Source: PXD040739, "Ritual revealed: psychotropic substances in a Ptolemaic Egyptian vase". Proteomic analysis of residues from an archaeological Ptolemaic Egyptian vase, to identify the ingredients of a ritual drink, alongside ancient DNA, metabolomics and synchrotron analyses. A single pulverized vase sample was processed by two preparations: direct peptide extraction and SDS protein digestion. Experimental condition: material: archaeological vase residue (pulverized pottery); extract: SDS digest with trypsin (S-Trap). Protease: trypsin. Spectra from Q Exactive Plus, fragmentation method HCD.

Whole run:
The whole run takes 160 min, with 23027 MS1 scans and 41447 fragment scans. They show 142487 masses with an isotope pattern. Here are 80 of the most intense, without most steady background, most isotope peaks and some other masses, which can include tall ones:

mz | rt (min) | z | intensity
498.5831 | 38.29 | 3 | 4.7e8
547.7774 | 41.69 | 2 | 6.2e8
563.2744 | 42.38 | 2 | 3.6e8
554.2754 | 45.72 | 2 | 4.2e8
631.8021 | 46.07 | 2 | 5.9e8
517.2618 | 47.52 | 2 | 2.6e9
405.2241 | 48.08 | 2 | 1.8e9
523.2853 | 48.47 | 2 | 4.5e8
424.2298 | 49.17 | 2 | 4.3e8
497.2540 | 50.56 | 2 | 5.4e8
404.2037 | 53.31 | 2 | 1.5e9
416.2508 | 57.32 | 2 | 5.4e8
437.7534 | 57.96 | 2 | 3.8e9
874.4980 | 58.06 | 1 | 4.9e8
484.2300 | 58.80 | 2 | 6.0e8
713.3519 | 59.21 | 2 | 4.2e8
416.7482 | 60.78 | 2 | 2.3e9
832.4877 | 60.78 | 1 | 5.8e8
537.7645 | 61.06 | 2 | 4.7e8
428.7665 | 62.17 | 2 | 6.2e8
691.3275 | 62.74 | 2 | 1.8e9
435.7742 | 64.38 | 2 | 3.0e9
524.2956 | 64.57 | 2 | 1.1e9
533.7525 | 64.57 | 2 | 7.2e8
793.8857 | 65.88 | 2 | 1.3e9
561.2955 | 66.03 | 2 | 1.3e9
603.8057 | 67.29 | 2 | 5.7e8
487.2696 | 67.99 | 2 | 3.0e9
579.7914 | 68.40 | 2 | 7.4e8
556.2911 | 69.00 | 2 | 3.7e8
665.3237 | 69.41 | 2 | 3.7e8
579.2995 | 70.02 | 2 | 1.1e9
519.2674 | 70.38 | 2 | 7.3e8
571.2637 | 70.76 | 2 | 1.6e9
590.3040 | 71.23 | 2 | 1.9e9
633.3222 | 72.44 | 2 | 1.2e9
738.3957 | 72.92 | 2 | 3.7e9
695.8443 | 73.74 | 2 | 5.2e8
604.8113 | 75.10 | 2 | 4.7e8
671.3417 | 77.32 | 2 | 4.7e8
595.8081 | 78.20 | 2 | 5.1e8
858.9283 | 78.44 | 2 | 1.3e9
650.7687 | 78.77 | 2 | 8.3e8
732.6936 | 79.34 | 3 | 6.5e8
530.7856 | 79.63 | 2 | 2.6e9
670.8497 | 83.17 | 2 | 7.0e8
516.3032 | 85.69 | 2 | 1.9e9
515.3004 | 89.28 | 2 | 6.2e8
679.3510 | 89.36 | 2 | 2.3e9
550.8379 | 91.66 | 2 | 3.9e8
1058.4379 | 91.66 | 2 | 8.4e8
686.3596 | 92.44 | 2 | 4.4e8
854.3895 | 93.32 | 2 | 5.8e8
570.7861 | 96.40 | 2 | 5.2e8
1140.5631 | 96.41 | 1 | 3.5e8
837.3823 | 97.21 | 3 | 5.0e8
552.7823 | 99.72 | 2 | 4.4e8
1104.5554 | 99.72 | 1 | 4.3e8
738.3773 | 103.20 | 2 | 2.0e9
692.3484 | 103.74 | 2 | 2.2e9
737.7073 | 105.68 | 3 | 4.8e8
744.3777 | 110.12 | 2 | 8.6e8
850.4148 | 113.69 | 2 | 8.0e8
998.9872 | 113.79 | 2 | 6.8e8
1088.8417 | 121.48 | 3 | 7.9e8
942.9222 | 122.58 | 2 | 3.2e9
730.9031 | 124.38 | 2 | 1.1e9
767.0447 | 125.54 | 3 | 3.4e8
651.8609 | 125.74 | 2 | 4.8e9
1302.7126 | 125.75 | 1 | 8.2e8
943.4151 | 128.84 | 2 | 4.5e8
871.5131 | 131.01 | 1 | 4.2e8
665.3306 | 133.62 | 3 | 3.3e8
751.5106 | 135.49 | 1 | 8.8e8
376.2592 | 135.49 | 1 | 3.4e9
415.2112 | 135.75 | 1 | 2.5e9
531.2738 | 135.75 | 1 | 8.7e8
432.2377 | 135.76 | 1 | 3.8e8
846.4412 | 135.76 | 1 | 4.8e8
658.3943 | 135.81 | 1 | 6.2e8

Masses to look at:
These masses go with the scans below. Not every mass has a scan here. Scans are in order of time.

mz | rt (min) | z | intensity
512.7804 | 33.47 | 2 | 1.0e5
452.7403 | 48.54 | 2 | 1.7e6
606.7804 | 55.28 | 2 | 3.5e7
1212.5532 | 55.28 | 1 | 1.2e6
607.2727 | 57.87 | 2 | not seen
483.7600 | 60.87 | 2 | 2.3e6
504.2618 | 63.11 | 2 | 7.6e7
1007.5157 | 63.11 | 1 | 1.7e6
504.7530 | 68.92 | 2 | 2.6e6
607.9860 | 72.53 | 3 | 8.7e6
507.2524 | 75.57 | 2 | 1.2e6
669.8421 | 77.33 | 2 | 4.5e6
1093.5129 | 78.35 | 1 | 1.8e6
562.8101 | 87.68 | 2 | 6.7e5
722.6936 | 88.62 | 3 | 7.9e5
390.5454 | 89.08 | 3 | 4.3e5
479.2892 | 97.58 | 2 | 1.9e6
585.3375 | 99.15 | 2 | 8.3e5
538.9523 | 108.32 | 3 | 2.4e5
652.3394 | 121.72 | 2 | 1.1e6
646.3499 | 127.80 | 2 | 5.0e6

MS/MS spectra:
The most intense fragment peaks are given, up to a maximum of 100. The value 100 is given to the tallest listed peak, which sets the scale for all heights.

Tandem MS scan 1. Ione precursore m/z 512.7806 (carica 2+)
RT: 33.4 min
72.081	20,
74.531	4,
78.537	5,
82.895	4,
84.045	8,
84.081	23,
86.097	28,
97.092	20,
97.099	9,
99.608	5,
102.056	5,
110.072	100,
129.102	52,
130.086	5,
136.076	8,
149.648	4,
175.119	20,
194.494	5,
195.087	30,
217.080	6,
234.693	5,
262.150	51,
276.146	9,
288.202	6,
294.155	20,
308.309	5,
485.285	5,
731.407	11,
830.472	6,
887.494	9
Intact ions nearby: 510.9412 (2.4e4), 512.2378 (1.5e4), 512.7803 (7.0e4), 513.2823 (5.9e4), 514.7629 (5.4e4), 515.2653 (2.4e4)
Putative peptide: HGVIVAADSR 85%
Peak identities:
72.081	immonium V
86.097	immonium L/I
110.072	immonium H
175.119	y1
195.087	b2
262.150	y2
276.146	b3-H2O
294.155	b3
731.407	y7
830.472	y8
887.494	y9

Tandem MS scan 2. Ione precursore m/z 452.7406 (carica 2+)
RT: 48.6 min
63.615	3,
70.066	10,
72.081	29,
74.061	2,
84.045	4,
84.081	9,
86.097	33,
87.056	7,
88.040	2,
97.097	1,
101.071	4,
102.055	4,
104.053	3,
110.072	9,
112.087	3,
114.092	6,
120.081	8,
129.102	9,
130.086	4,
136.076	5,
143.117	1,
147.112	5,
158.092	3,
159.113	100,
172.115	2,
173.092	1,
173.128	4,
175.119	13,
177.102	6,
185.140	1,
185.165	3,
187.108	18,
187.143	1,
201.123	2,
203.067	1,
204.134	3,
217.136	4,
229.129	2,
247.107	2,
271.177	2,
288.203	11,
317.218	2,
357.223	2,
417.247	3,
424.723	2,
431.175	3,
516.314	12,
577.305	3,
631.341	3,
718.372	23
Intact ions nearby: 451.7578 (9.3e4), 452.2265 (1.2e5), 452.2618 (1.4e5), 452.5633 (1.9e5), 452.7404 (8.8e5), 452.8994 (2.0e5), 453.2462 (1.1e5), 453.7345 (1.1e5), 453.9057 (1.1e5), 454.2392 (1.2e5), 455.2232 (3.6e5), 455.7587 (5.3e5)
Putative peptide: SVSDVEIR 99%
Peak identities:
72.081	immonium V
84.045	immonium E-H2O
86.097	immonium L/I
88.040	immonium D
102.055	immonium E
112.087	immonium R-NH3
158.092	y1-NH3
159.113	a2
175.119	y1
187.108	b2
203.067	SD internal
271.177	y2-NH3
288.203	y2
417.247	y3
431.175	SDVE internal
516.314	y4
631.341	y5
718.372	y6

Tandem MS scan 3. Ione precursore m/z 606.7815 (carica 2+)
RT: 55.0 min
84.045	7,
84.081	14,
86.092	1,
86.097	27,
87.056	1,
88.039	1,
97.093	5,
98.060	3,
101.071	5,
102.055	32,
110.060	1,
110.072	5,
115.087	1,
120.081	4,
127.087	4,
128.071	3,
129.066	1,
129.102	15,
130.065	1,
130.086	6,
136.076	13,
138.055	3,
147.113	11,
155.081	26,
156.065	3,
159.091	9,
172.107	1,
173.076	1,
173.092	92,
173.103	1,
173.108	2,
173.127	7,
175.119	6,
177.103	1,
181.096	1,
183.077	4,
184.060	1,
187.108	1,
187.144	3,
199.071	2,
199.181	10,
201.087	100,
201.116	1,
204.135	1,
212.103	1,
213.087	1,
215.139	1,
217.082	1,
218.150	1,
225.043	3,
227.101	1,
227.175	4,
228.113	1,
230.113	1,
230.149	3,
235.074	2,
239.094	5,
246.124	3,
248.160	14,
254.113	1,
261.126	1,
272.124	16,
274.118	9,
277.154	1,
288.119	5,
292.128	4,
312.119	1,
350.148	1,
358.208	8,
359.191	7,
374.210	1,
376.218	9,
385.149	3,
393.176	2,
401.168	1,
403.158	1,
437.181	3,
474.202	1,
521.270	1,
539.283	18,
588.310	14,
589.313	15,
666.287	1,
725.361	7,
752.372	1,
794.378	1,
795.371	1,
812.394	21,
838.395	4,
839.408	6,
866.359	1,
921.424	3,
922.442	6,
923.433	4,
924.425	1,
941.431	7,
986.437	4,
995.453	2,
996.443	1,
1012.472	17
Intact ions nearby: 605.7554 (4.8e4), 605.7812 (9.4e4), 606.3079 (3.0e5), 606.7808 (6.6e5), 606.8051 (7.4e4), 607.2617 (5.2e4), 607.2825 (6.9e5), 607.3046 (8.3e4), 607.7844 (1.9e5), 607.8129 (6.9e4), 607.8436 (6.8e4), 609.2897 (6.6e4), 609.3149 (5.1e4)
Putative peptide: AEAESWYQTK 99%
Peak identities:
84.045	immonium E-H2O
84.081	immonium K-NH3
101.071	immonium Q
102.055	immonium E
129.102	y1-H2O
130.086	y1-NH3
136.076	immonium Y
147.113	y1
159.091	immonium W
173.092	a2
183.077	b2-H2O
199.071	ES-H2O internal
201.087	b2
212.103	QT-H2O internal
217.082	ES internal
230.113	QT internal
230.149	y2-H2O
246.124	SW-CO internal
248.160	y2
254.113	b3-H2O
272.124	b3
274.118	SW internal
288.119	AES internal
292.128	YQ internal
350.148	WY internal
358.208	y3-H2O
359.191	y3-NH3
376.218	y3
385.149	ESW-H2O internal
393.176	YQT internal
401.168	b4
403.158	ESW internal
437.181	SWY internal
521.270	y4-H2O
539.283	y4
725.361	y5
794.378	y6-H2O
795.371	y6-NH3
812.394	y6
923.433	y7-H2O
941.431	y7
995.453	y8-NH3
1012.472	y8

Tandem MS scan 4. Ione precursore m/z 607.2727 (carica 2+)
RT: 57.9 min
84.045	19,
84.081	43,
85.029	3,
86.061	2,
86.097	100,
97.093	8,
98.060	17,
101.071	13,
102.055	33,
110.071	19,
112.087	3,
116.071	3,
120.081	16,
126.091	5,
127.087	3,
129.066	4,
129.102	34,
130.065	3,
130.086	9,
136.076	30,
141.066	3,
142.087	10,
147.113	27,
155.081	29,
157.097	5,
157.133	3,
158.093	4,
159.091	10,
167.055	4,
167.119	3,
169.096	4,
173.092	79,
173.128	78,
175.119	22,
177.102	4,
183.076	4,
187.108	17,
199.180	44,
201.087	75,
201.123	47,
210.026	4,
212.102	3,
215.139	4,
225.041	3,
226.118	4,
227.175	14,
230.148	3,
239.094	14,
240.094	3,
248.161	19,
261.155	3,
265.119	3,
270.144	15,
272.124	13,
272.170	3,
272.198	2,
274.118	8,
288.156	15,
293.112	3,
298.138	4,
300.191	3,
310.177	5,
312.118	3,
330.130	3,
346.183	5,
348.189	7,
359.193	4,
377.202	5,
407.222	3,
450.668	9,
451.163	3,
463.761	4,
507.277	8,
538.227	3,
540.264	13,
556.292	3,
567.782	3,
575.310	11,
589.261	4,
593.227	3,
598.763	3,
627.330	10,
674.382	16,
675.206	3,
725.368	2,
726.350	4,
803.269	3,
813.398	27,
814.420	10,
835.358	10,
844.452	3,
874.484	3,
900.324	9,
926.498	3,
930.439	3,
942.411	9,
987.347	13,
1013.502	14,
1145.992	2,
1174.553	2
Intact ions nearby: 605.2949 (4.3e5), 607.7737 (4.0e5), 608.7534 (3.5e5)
Compared with scan 3, the neutral mass is about 0.98 Da heavier. Shared peaks include that scan's b2, b3, y1 and y2. Moved by the same mass: that scan's y3 to 377.202, y4 to 540.264, y5 to 726.350, y7 to 942.411.
Putative peptide: AEAESWYQ[Deamidated]TK 99%
Peak identities:
84.045	immonium E-H2O
84.081	immonium K-NH3
102.055	immonium E
129.102	y1-H2O
130.086	y1-NH3
136.076	immonium Y
147.113	y1
159.091	immonium W
173.092	a2
183.076	b2-H2O
201.087	b2
230.148	y2-H2O
248.161	y2
272.124	b3
312.118	EAE-H2O internal
330.130	EAE internal
359.193	y3-H2O
377.202	y3
540.264	y4
598.763	precursor-NH3^2
726.350	y5
942.411	y7

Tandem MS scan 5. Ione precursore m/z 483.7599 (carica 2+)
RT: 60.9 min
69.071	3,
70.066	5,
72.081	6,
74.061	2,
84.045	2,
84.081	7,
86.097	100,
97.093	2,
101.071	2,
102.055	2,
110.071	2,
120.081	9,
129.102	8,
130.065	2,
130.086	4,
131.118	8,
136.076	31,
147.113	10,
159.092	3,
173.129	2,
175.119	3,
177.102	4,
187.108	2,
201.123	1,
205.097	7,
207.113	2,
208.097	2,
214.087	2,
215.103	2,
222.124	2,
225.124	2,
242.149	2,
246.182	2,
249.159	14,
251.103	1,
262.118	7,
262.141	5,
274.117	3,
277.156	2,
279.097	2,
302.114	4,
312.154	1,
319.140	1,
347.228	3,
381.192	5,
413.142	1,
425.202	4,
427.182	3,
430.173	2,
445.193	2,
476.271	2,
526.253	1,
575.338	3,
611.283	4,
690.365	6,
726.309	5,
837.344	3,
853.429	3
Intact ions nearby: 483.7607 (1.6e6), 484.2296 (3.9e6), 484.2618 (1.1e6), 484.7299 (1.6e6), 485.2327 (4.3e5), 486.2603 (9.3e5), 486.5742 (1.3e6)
Putative peptide: LYDVETVK 99%
Peak identities:
72.081	immonium V
74.061	immonium T
84.045	immonium E-H2O
84.081	immonium K-NH3
86.097	immonium L/I
102.055	immonium E
129.102	y1-H2O
130.086	y1-NH3
136.076	immonium Y
147.113	y1
173.129	TV-CO internal
187.108	DV-CO internal
201.123	TV internal
215.103	DV internal
246.182	y2
249.159	a2
251.103	YD-CO internal
277.156	b2
279.097	YD internal
347.228	y3
445.193	DVET internal
476.271	y4
575.338	y5
690.365	y6
853.429	y7

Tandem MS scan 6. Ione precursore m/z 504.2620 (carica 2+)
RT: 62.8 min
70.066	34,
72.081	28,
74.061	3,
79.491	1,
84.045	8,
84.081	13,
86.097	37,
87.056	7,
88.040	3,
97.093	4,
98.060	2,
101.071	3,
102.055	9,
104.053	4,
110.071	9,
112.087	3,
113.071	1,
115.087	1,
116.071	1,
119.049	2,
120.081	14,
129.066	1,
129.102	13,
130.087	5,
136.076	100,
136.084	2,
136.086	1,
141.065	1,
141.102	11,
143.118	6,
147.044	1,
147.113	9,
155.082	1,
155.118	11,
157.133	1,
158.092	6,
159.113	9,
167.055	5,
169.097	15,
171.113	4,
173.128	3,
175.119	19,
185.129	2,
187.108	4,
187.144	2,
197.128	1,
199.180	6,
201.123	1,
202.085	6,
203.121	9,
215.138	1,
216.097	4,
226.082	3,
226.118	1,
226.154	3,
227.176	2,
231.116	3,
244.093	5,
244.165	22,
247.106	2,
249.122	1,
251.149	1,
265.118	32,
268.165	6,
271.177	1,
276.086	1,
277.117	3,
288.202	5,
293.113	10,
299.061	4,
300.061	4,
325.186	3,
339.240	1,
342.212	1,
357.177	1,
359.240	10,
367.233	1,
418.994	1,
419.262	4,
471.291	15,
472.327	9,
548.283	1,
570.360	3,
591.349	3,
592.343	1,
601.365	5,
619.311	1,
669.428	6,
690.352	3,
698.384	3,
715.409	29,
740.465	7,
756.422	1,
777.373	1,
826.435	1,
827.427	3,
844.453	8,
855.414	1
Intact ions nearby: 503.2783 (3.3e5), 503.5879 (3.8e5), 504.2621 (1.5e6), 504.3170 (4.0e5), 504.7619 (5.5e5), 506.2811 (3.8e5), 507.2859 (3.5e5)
Putative peptide: YENELALR 99%
Peak identities:
84.045	immonium E-H2O
86.097	immonium L/I
87.056	immonium N
102.055	immonium E
112.087	immonium R-NH3
136.076	immonium Y
157.133	LA-CO internal
158.092	y1-NH3
175.119	y1
185.129	LA internal
216.097	EN-CO internal
226.082	EN-H2O internal
244.093	EN internal
265.118	a2
271.177	y2-NH3
288.202	y2
293.113	b2
342.212	y3-NH3
357.177	NEL internal
359.240	y3
472.327	y4
601.365	y5
698.384	y6-NH3
715.409	y6
826.435	y7-H2O
827.427	y7-NH3
844.453	y7

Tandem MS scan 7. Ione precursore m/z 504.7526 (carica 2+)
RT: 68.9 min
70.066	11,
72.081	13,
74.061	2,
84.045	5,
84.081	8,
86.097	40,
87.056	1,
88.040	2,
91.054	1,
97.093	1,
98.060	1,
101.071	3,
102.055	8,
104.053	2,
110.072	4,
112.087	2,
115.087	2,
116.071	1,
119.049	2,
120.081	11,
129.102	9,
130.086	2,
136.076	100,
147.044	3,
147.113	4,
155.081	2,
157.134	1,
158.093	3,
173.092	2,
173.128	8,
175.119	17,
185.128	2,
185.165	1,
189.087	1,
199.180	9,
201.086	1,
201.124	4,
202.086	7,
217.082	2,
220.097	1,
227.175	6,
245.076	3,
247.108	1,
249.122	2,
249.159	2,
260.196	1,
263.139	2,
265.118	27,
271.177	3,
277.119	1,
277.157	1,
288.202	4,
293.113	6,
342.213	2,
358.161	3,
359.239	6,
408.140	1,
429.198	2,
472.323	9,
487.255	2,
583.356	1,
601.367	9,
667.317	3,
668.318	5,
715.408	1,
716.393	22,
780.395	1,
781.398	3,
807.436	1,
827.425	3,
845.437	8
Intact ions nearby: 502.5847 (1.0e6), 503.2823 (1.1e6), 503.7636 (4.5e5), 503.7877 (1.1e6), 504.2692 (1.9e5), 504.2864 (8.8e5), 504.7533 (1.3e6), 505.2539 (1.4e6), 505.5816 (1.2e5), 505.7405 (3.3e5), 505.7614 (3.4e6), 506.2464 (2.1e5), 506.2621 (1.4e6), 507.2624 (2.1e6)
Against scan 6, this peptide measures about 0.98 Da heavier. The peaks in common include scan 6's b2, y1, y2, y3, y4 and y5. Shifted by that mass: that scan's y6 to 716.393, y7 to 845.437.
Putative peptide: YEN[Deamidated]ELALR 99%
Peak identities:
84.045	immonium E-H2O
86.097	immonium L/I
102.055	immonium E
112.087	immonium R-NH3
136.076	immonium Y
157.134	LA-CO internal
158.093	y1-NH3
175.119	y1
185.128	LA internal
217.082	EN[Deamidated]-CO internal
245.076	EN[Deamidated] internal
265.118	a2
271.177	y2-NH3
288.202	y2
293.113	b2
342.213	y3-NH3
358.161	N[Deamidated]EL internal
359.239	y3
408.140	b3
429.198	N[Deamidated]ELA internal
472.323	y4
583.356	y5-H2O
601.367	y5
716.393	y6
827.425	y7-H2O
845.437	y7

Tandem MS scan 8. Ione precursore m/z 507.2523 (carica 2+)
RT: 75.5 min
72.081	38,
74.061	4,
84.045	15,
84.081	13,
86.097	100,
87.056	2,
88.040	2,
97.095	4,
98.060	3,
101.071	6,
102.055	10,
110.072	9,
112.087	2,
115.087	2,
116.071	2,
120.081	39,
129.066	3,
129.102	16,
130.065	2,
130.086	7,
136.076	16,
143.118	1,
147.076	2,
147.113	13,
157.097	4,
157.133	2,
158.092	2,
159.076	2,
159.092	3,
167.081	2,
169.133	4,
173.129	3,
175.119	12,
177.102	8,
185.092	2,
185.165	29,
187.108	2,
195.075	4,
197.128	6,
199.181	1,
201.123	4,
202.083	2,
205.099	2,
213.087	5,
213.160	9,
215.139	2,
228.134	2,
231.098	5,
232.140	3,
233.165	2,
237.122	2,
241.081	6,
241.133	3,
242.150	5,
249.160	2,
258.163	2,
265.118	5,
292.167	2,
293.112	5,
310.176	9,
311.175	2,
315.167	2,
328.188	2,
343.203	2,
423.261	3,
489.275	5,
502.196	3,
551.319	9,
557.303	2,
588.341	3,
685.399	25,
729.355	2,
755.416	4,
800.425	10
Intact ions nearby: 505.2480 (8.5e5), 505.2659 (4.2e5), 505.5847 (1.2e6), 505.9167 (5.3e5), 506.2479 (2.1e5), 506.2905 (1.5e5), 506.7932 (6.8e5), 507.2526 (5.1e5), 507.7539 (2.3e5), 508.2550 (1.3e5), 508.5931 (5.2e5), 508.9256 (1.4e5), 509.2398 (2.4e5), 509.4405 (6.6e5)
Putative peptide: EEGFGALYK 99%
Peak identities:
84.045	immonium E-H2O
84.081	immonium K-NH3
86.097	immonium L/I
101.071	GA-CO internal
102.055	a1
120.081	immonium F
129.066	GA internal
129.102	y1-H2O
130.086	y1-NH3
136.076	immonium Y
147.113	y1
177.102	GF-CO internal
205.099	GF internal
231.098	a2
241.081	b2-H2O
242.150	GAL internal
292.167	y2-H2O
310.176	y2
423.261	y3
502.196	b5-H2O
551.319	y5
755.416	y7

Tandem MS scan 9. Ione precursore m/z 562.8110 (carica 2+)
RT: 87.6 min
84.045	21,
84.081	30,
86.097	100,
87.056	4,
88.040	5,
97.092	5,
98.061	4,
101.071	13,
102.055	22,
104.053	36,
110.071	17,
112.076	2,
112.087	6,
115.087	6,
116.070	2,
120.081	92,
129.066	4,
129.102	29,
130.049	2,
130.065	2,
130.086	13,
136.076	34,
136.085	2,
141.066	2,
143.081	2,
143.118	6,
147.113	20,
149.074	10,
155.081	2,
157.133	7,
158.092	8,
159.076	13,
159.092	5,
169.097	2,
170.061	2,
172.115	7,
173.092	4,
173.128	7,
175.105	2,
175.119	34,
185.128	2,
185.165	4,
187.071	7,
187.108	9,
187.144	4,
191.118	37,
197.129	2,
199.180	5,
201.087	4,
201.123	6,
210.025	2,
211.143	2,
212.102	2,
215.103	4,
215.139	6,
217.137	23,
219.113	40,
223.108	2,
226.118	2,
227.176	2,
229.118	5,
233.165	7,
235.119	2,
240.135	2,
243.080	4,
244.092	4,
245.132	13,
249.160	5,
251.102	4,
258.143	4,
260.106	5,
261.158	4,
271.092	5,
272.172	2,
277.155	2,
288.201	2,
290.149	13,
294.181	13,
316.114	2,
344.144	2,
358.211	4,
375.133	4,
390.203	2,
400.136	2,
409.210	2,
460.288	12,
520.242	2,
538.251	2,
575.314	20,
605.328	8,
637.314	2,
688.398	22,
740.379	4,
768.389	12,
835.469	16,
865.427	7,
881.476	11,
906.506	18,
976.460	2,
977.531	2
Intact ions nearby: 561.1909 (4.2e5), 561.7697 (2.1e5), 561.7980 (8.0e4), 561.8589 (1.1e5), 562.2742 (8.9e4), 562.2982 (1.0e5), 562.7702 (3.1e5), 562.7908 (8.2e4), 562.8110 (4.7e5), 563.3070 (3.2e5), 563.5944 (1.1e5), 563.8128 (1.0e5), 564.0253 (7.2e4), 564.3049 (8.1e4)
Putative peptide: FAAFIDK[Carboxymethyl]VR 75%
Peak identities:
86.097	immonium L/I
88.040	immonium D
112.087	immonium R-NH3
115.087	AA-CO internal
120.081	immonium F
143.081	AA internal
158.092	y1-NH3
175.119	y1
191.118	a2
201.123	ID-CO internal
219.113	b2
229.118	ID internal
233.165	FI-CO internal
261.158	FI internal
290.149	b3
460.288	y3
575.314	y4
688.398	y5
835.469	y6
906.506	y7
977.531	y8

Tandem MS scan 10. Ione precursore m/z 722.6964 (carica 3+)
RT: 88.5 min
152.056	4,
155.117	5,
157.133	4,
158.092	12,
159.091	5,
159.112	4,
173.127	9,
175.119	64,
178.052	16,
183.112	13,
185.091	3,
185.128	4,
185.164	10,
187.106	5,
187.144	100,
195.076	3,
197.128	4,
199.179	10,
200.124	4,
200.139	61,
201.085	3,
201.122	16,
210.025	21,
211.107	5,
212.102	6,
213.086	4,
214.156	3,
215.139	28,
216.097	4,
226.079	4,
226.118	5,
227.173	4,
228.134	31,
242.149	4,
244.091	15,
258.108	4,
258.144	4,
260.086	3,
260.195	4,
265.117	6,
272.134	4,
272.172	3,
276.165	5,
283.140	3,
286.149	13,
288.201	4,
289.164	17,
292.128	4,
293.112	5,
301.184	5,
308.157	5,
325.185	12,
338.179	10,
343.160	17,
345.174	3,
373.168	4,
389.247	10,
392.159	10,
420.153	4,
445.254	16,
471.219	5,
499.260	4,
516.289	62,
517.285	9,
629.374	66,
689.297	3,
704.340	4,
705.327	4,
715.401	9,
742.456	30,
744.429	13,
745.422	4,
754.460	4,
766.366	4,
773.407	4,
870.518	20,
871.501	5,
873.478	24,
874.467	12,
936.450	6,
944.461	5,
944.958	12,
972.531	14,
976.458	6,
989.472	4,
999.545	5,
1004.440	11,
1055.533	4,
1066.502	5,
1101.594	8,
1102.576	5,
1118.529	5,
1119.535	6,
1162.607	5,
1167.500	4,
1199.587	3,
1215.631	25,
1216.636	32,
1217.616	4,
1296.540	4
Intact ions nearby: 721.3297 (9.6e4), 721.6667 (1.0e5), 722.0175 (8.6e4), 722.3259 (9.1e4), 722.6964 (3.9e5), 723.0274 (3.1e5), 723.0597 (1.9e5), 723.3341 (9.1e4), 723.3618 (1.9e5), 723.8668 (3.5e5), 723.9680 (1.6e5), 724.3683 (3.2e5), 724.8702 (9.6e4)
Putative peptide: TLNDM[Oxidation]RQEYEQLIAK[Formyl]NR 90%
Peak identities:
157.133	IA-CO internal
158.092	y1-NH3
175.119	y1
185.128	IA internal
187.144	a2
197.128	b2-H2O
199.179	LI-CO internal
200.139	LN-CO internal
214.156	QL-CO internal
215.139	b2
227.173	LI internal
228.134	LN internal
242.149	QL internal
258.108	QE internal
265.117	EY-CO internal
272.134	y2-NH3
289.164	y2
293.112	EY internal
301.184	a3
343.160	LND internal
445.254	y3
499.260	y4-NH3
516.289	y4
629.374	y5
742.456	y6
870.518	y7
944.461	y15-CH4SO^2
976.458	y15^2
999.545	y8
1004.440	b8
1162.607	y9
1167.500	b9
1296.540	b10

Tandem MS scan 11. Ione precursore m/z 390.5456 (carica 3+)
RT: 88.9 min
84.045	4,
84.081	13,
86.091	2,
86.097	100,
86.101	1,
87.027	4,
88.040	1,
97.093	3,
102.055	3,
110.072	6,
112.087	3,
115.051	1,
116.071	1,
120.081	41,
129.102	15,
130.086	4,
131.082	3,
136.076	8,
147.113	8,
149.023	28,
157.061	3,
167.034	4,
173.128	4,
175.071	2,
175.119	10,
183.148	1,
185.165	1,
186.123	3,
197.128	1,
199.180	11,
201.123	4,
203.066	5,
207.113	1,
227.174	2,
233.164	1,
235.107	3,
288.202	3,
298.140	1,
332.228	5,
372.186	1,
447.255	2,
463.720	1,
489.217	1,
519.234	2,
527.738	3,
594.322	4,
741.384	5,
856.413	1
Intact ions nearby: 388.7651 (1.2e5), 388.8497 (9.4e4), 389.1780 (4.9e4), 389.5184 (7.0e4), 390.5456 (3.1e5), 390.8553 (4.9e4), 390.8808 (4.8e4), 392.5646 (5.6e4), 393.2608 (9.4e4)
Putative peptide: LLSDFFDGKK 99%
Peak identities:
84.081	immonium K-NH3
86.097	immonium L/I
88.040	immonium D
120.081	immonium F
129.102	y1-H2O
130.086	y1-NH3
147.113	y1
173.128	LS-CO internal
175.071	SD-CO internal
186.123	GK internal
199.180	a2
201.123	LS internal
203.066	SD internal
227.174	b2
332.228	y3
447.255	y4
594.322	y5
741.384	y6
856.413	y7

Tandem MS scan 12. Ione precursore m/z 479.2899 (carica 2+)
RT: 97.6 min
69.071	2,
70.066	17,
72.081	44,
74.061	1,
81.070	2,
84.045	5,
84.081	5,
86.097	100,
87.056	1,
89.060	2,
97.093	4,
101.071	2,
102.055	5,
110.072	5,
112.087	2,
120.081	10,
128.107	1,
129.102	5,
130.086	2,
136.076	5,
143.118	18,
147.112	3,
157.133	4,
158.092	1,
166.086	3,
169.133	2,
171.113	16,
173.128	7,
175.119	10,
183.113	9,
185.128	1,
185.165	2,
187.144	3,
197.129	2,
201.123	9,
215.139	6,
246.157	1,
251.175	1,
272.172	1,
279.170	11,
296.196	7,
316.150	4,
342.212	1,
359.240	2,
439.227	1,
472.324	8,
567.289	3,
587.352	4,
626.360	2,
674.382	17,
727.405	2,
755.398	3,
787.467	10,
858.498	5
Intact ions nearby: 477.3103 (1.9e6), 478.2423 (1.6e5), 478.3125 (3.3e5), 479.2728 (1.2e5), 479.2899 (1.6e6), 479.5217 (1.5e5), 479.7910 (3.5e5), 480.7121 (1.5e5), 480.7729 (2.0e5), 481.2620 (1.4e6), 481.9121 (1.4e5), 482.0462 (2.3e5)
Putative peptide: VAISDILAR 50% or VAISDLLAR 50%
Peak identities under the best match:
72.081	immonium V
86.097	immonium L/I
112.087	immonium R-NH3
143.118	a2
157.133	AI-CO internal
158.092	y1-NH3
171.113	b2
173.128	IS-CO internal
175.119	y1
183.113	IS-H2O internal
185.128	AI internal
201.123	IS internal
246.157	y2
316.150	ISD internal
342.212	y3-NH3
359.240	y3
472.324	y4
587.352	y5
674.382	y6
787.467	y7
858.498	y8

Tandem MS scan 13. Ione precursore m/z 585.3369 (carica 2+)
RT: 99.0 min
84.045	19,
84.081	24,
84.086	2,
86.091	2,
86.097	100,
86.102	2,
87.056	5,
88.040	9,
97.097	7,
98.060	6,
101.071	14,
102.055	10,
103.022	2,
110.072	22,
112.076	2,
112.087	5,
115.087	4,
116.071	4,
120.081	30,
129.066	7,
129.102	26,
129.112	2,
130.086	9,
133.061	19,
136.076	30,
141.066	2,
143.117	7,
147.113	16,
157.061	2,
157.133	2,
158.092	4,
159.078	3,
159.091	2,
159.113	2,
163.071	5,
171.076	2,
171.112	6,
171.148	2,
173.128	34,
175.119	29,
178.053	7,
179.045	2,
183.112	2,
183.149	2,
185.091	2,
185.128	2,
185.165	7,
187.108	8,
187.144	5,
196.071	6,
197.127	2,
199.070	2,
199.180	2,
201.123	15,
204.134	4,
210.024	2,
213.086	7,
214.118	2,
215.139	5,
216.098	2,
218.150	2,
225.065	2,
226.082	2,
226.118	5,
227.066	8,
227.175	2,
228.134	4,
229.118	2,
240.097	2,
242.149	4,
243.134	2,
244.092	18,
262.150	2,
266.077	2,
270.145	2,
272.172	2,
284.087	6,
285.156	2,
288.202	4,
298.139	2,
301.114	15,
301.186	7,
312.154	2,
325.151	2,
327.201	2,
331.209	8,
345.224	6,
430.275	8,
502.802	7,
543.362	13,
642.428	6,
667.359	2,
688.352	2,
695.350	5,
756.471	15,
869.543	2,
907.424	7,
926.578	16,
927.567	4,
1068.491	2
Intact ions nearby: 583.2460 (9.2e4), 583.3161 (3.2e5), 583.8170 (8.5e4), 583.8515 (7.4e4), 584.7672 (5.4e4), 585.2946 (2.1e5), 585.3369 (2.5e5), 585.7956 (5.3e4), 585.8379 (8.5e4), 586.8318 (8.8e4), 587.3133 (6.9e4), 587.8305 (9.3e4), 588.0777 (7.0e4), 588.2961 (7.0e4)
Putative peptide: DQGLNVIVGVR 99%
Peak identities:
84.045	immonium Q-NH3
86.097	immonium L/I
87.056	immonium N
88.040	a1
101.071	immonium Q
112.087	immonium R-NH3
129.112	immonium R
158.092	y1-NH3
175.119	y1
216.098	a2
226.082	b2-H2O
227.066	b2-NH3
244.092	b2
284.087	b3-NH3
285.156	GLN internal
301.114	b3
327.201	LNV internal
331.209	y3
430.275	y4
543.362	y5
642.428	y6
756.471	y7
926.578	y9

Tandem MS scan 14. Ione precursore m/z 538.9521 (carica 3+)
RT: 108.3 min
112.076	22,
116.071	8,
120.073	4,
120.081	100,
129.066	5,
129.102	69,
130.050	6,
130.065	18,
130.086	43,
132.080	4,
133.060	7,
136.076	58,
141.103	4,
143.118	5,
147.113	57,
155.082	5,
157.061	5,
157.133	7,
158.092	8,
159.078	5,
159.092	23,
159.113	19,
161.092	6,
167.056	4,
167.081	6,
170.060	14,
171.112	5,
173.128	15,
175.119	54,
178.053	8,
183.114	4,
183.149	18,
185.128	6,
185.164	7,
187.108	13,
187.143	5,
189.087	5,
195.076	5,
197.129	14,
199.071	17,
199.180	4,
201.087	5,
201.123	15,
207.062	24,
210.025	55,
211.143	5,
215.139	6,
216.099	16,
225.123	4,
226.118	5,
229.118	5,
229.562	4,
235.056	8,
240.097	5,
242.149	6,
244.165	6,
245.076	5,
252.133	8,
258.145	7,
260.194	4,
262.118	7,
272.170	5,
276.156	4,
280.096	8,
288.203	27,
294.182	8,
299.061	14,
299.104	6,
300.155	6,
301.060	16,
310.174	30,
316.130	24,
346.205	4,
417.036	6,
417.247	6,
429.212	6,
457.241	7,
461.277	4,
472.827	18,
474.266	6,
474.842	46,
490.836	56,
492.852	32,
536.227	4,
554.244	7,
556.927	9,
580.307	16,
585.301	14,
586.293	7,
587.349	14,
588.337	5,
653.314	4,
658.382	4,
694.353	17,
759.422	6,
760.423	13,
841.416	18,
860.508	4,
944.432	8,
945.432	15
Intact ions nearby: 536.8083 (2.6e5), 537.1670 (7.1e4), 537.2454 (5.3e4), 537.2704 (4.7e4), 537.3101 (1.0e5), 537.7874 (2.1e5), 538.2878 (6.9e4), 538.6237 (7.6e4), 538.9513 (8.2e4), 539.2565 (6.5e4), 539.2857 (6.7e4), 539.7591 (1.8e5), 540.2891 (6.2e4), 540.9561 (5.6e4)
Putative peptide: no reliable match

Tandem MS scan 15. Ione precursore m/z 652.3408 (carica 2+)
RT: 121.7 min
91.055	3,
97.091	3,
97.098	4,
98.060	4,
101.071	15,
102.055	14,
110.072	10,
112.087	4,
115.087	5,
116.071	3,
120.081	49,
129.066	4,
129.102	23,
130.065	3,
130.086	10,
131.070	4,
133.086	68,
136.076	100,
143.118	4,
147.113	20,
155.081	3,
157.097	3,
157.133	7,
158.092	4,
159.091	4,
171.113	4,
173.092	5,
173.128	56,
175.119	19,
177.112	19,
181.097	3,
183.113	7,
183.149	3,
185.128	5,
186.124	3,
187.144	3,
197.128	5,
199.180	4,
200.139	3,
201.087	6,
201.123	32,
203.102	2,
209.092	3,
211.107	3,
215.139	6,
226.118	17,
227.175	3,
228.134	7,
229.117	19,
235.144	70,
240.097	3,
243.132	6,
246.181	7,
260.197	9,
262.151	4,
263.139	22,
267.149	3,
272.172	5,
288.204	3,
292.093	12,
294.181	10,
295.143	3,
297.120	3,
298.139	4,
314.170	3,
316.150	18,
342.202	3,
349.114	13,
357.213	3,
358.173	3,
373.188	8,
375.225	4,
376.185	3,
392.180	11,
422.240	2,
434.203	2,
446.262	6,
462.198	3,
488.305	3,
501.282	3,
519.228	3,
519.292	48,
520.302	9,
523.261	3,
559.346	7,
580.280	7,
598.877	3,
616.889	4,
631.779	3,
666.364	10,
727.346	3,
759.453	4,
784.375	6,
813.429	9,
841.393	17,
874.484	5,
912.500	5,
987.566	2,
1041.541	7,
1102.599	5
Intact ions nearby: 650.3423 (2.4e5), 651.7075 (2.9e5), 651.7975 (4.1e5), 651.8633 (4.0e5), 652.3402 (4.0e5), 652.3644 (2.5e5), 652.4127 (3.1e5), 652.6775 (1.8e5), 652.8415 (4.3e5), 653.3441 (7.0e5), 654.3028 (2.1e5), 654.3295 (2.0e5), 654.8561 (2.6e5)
Putative peptide: YVEVFFPQFK 99%
Peak identities:
101.071	immonium Q
102.055	immonium E
120.081	immonium F
129.102	y1-H2O
130.086	y1-NH3
136.076	immonium Y
147.113	y1
235.144	a2
263.139	b2
294.181	y2
358.173	EVF-H2O internal
373.188	FPQ internal
376.185	EVF internal
392.180	b3
422.240	y3
501.282	y4-H2O
519.292	y4
666.364	y5
813.429	y6
912.500	y7
1041.541	y8
Probable co-eluting peptide: SLDLDSIIAEVK, 2+, precursor 651.86. Ions: b2 201.123, y2 246.181, b3 316.150, y3 375.225, y4 446.262, y5 559.346, y8 874.484, y9 987.566, y10 1102.599

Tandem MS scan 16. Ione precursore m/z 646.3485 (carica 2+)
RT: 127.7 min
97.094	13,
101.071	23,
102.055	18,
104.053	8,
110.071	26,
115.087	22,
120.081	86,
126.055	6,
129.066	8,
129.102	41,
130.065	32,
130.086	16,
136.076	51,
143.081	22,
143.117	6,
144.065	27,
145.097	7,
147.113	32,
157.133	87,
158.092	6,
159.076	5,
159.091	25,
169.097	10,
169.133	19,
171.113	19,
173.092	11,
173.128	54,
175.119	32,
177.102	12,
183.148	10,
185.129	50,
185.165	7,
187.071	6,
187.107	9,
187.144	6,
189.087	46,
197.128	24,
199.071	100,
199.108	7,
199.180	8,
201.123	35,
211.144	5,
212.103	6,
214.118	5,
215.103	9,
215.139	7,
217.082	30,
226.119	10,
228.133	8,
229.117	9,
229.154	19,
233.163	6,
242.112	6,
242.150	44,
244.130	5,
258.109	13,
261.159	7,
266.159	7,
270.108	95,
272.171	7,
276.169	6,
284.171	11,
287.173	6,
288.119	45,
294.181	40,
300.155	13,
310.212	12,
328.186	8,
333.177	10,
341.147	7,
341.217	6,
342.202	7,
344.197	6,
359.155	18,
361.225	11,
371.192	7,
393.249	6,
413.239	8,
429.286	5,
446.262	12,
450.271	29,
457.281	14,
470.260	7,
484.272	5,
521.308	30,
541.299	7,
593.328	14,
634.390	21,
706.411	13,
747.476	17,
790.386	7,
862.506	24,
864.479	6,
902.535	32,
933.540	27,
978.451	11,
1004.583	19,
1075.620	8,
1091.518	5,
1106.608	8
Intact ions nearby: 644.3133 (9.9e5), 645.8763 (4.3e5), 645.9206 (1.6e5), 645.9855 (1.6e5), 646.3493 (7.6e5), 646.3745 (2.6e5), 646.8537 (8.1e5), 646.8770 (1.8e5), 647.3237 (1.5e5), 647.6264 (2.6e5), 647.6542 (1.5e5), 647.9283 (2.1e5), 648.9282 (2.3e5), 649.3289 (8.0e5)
Putative peptide: DTAAADILAGVFK 99%
Peak identities:
120.081	immonium F
129.102	y1-H2O
130.086	y1-NH3
147.113	y1
189.087	a2
199.071	b2-H2O
214.118	AAA internal
217.082	b2
226.119	TAA-H2O internal
228.133	AGV internal
242.150	LAG internal
244.130	TAA internal
258.109	AAD internal
270.108	b3-H2O
276.169	y2-H2O
288.119	b3
294.181	y2
300.155	ADI internal
341.147	b4-H2O
341.217	LAGV internal
342.202	DIL internal
359.155	b4
371.192	AADI internal
393.249	y3
413.239	ADIL internal
450.271	y4
521.308	y5
634.390	y6
747.476	y7
862.506	y8
933.540	y9
1004.583	y10
1075.620	y11

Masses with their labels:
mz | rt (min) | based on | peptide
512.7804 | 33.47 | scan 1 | HGVIVAADSR
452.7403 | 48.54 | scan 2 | SVSDVEIR
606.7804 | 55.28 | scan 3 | AEAESWYQTK
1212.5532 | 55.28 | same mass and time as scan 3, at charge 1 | AEAESWYQTK
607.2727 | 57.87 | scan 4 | AEAESWYQ[Deamidated]TK
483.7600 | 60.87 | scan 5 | LYDVETVK
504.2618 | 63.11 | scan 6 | YENELALR
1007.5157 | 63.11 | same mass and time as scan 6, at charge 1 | YENELALR
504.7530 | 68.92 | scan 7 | YEN[Deamidated]ELALR
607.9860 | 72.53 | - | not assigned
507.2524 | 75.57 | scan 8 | EEGFGALYK
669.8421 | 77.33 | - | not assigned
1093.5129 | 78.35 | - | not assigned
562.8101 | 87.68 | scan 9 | FAAFIDK[Carboxymethyl]VR (uncertain)
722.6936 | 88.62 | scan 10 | TLNDM[Oxidation]RQEYEQLIAK[Formyl]NR
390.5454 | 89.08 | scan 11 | LLSDFFDGKK
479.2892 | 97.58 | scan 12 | VAISDILAR (I or L uncertain)
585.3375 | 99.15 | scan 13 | DQGLNVIVGVR
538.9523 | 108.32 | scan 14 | not assigned
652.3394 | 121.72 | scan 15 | YVEVFFPQFK
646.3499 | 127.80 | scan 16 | DTAAADILAGVFK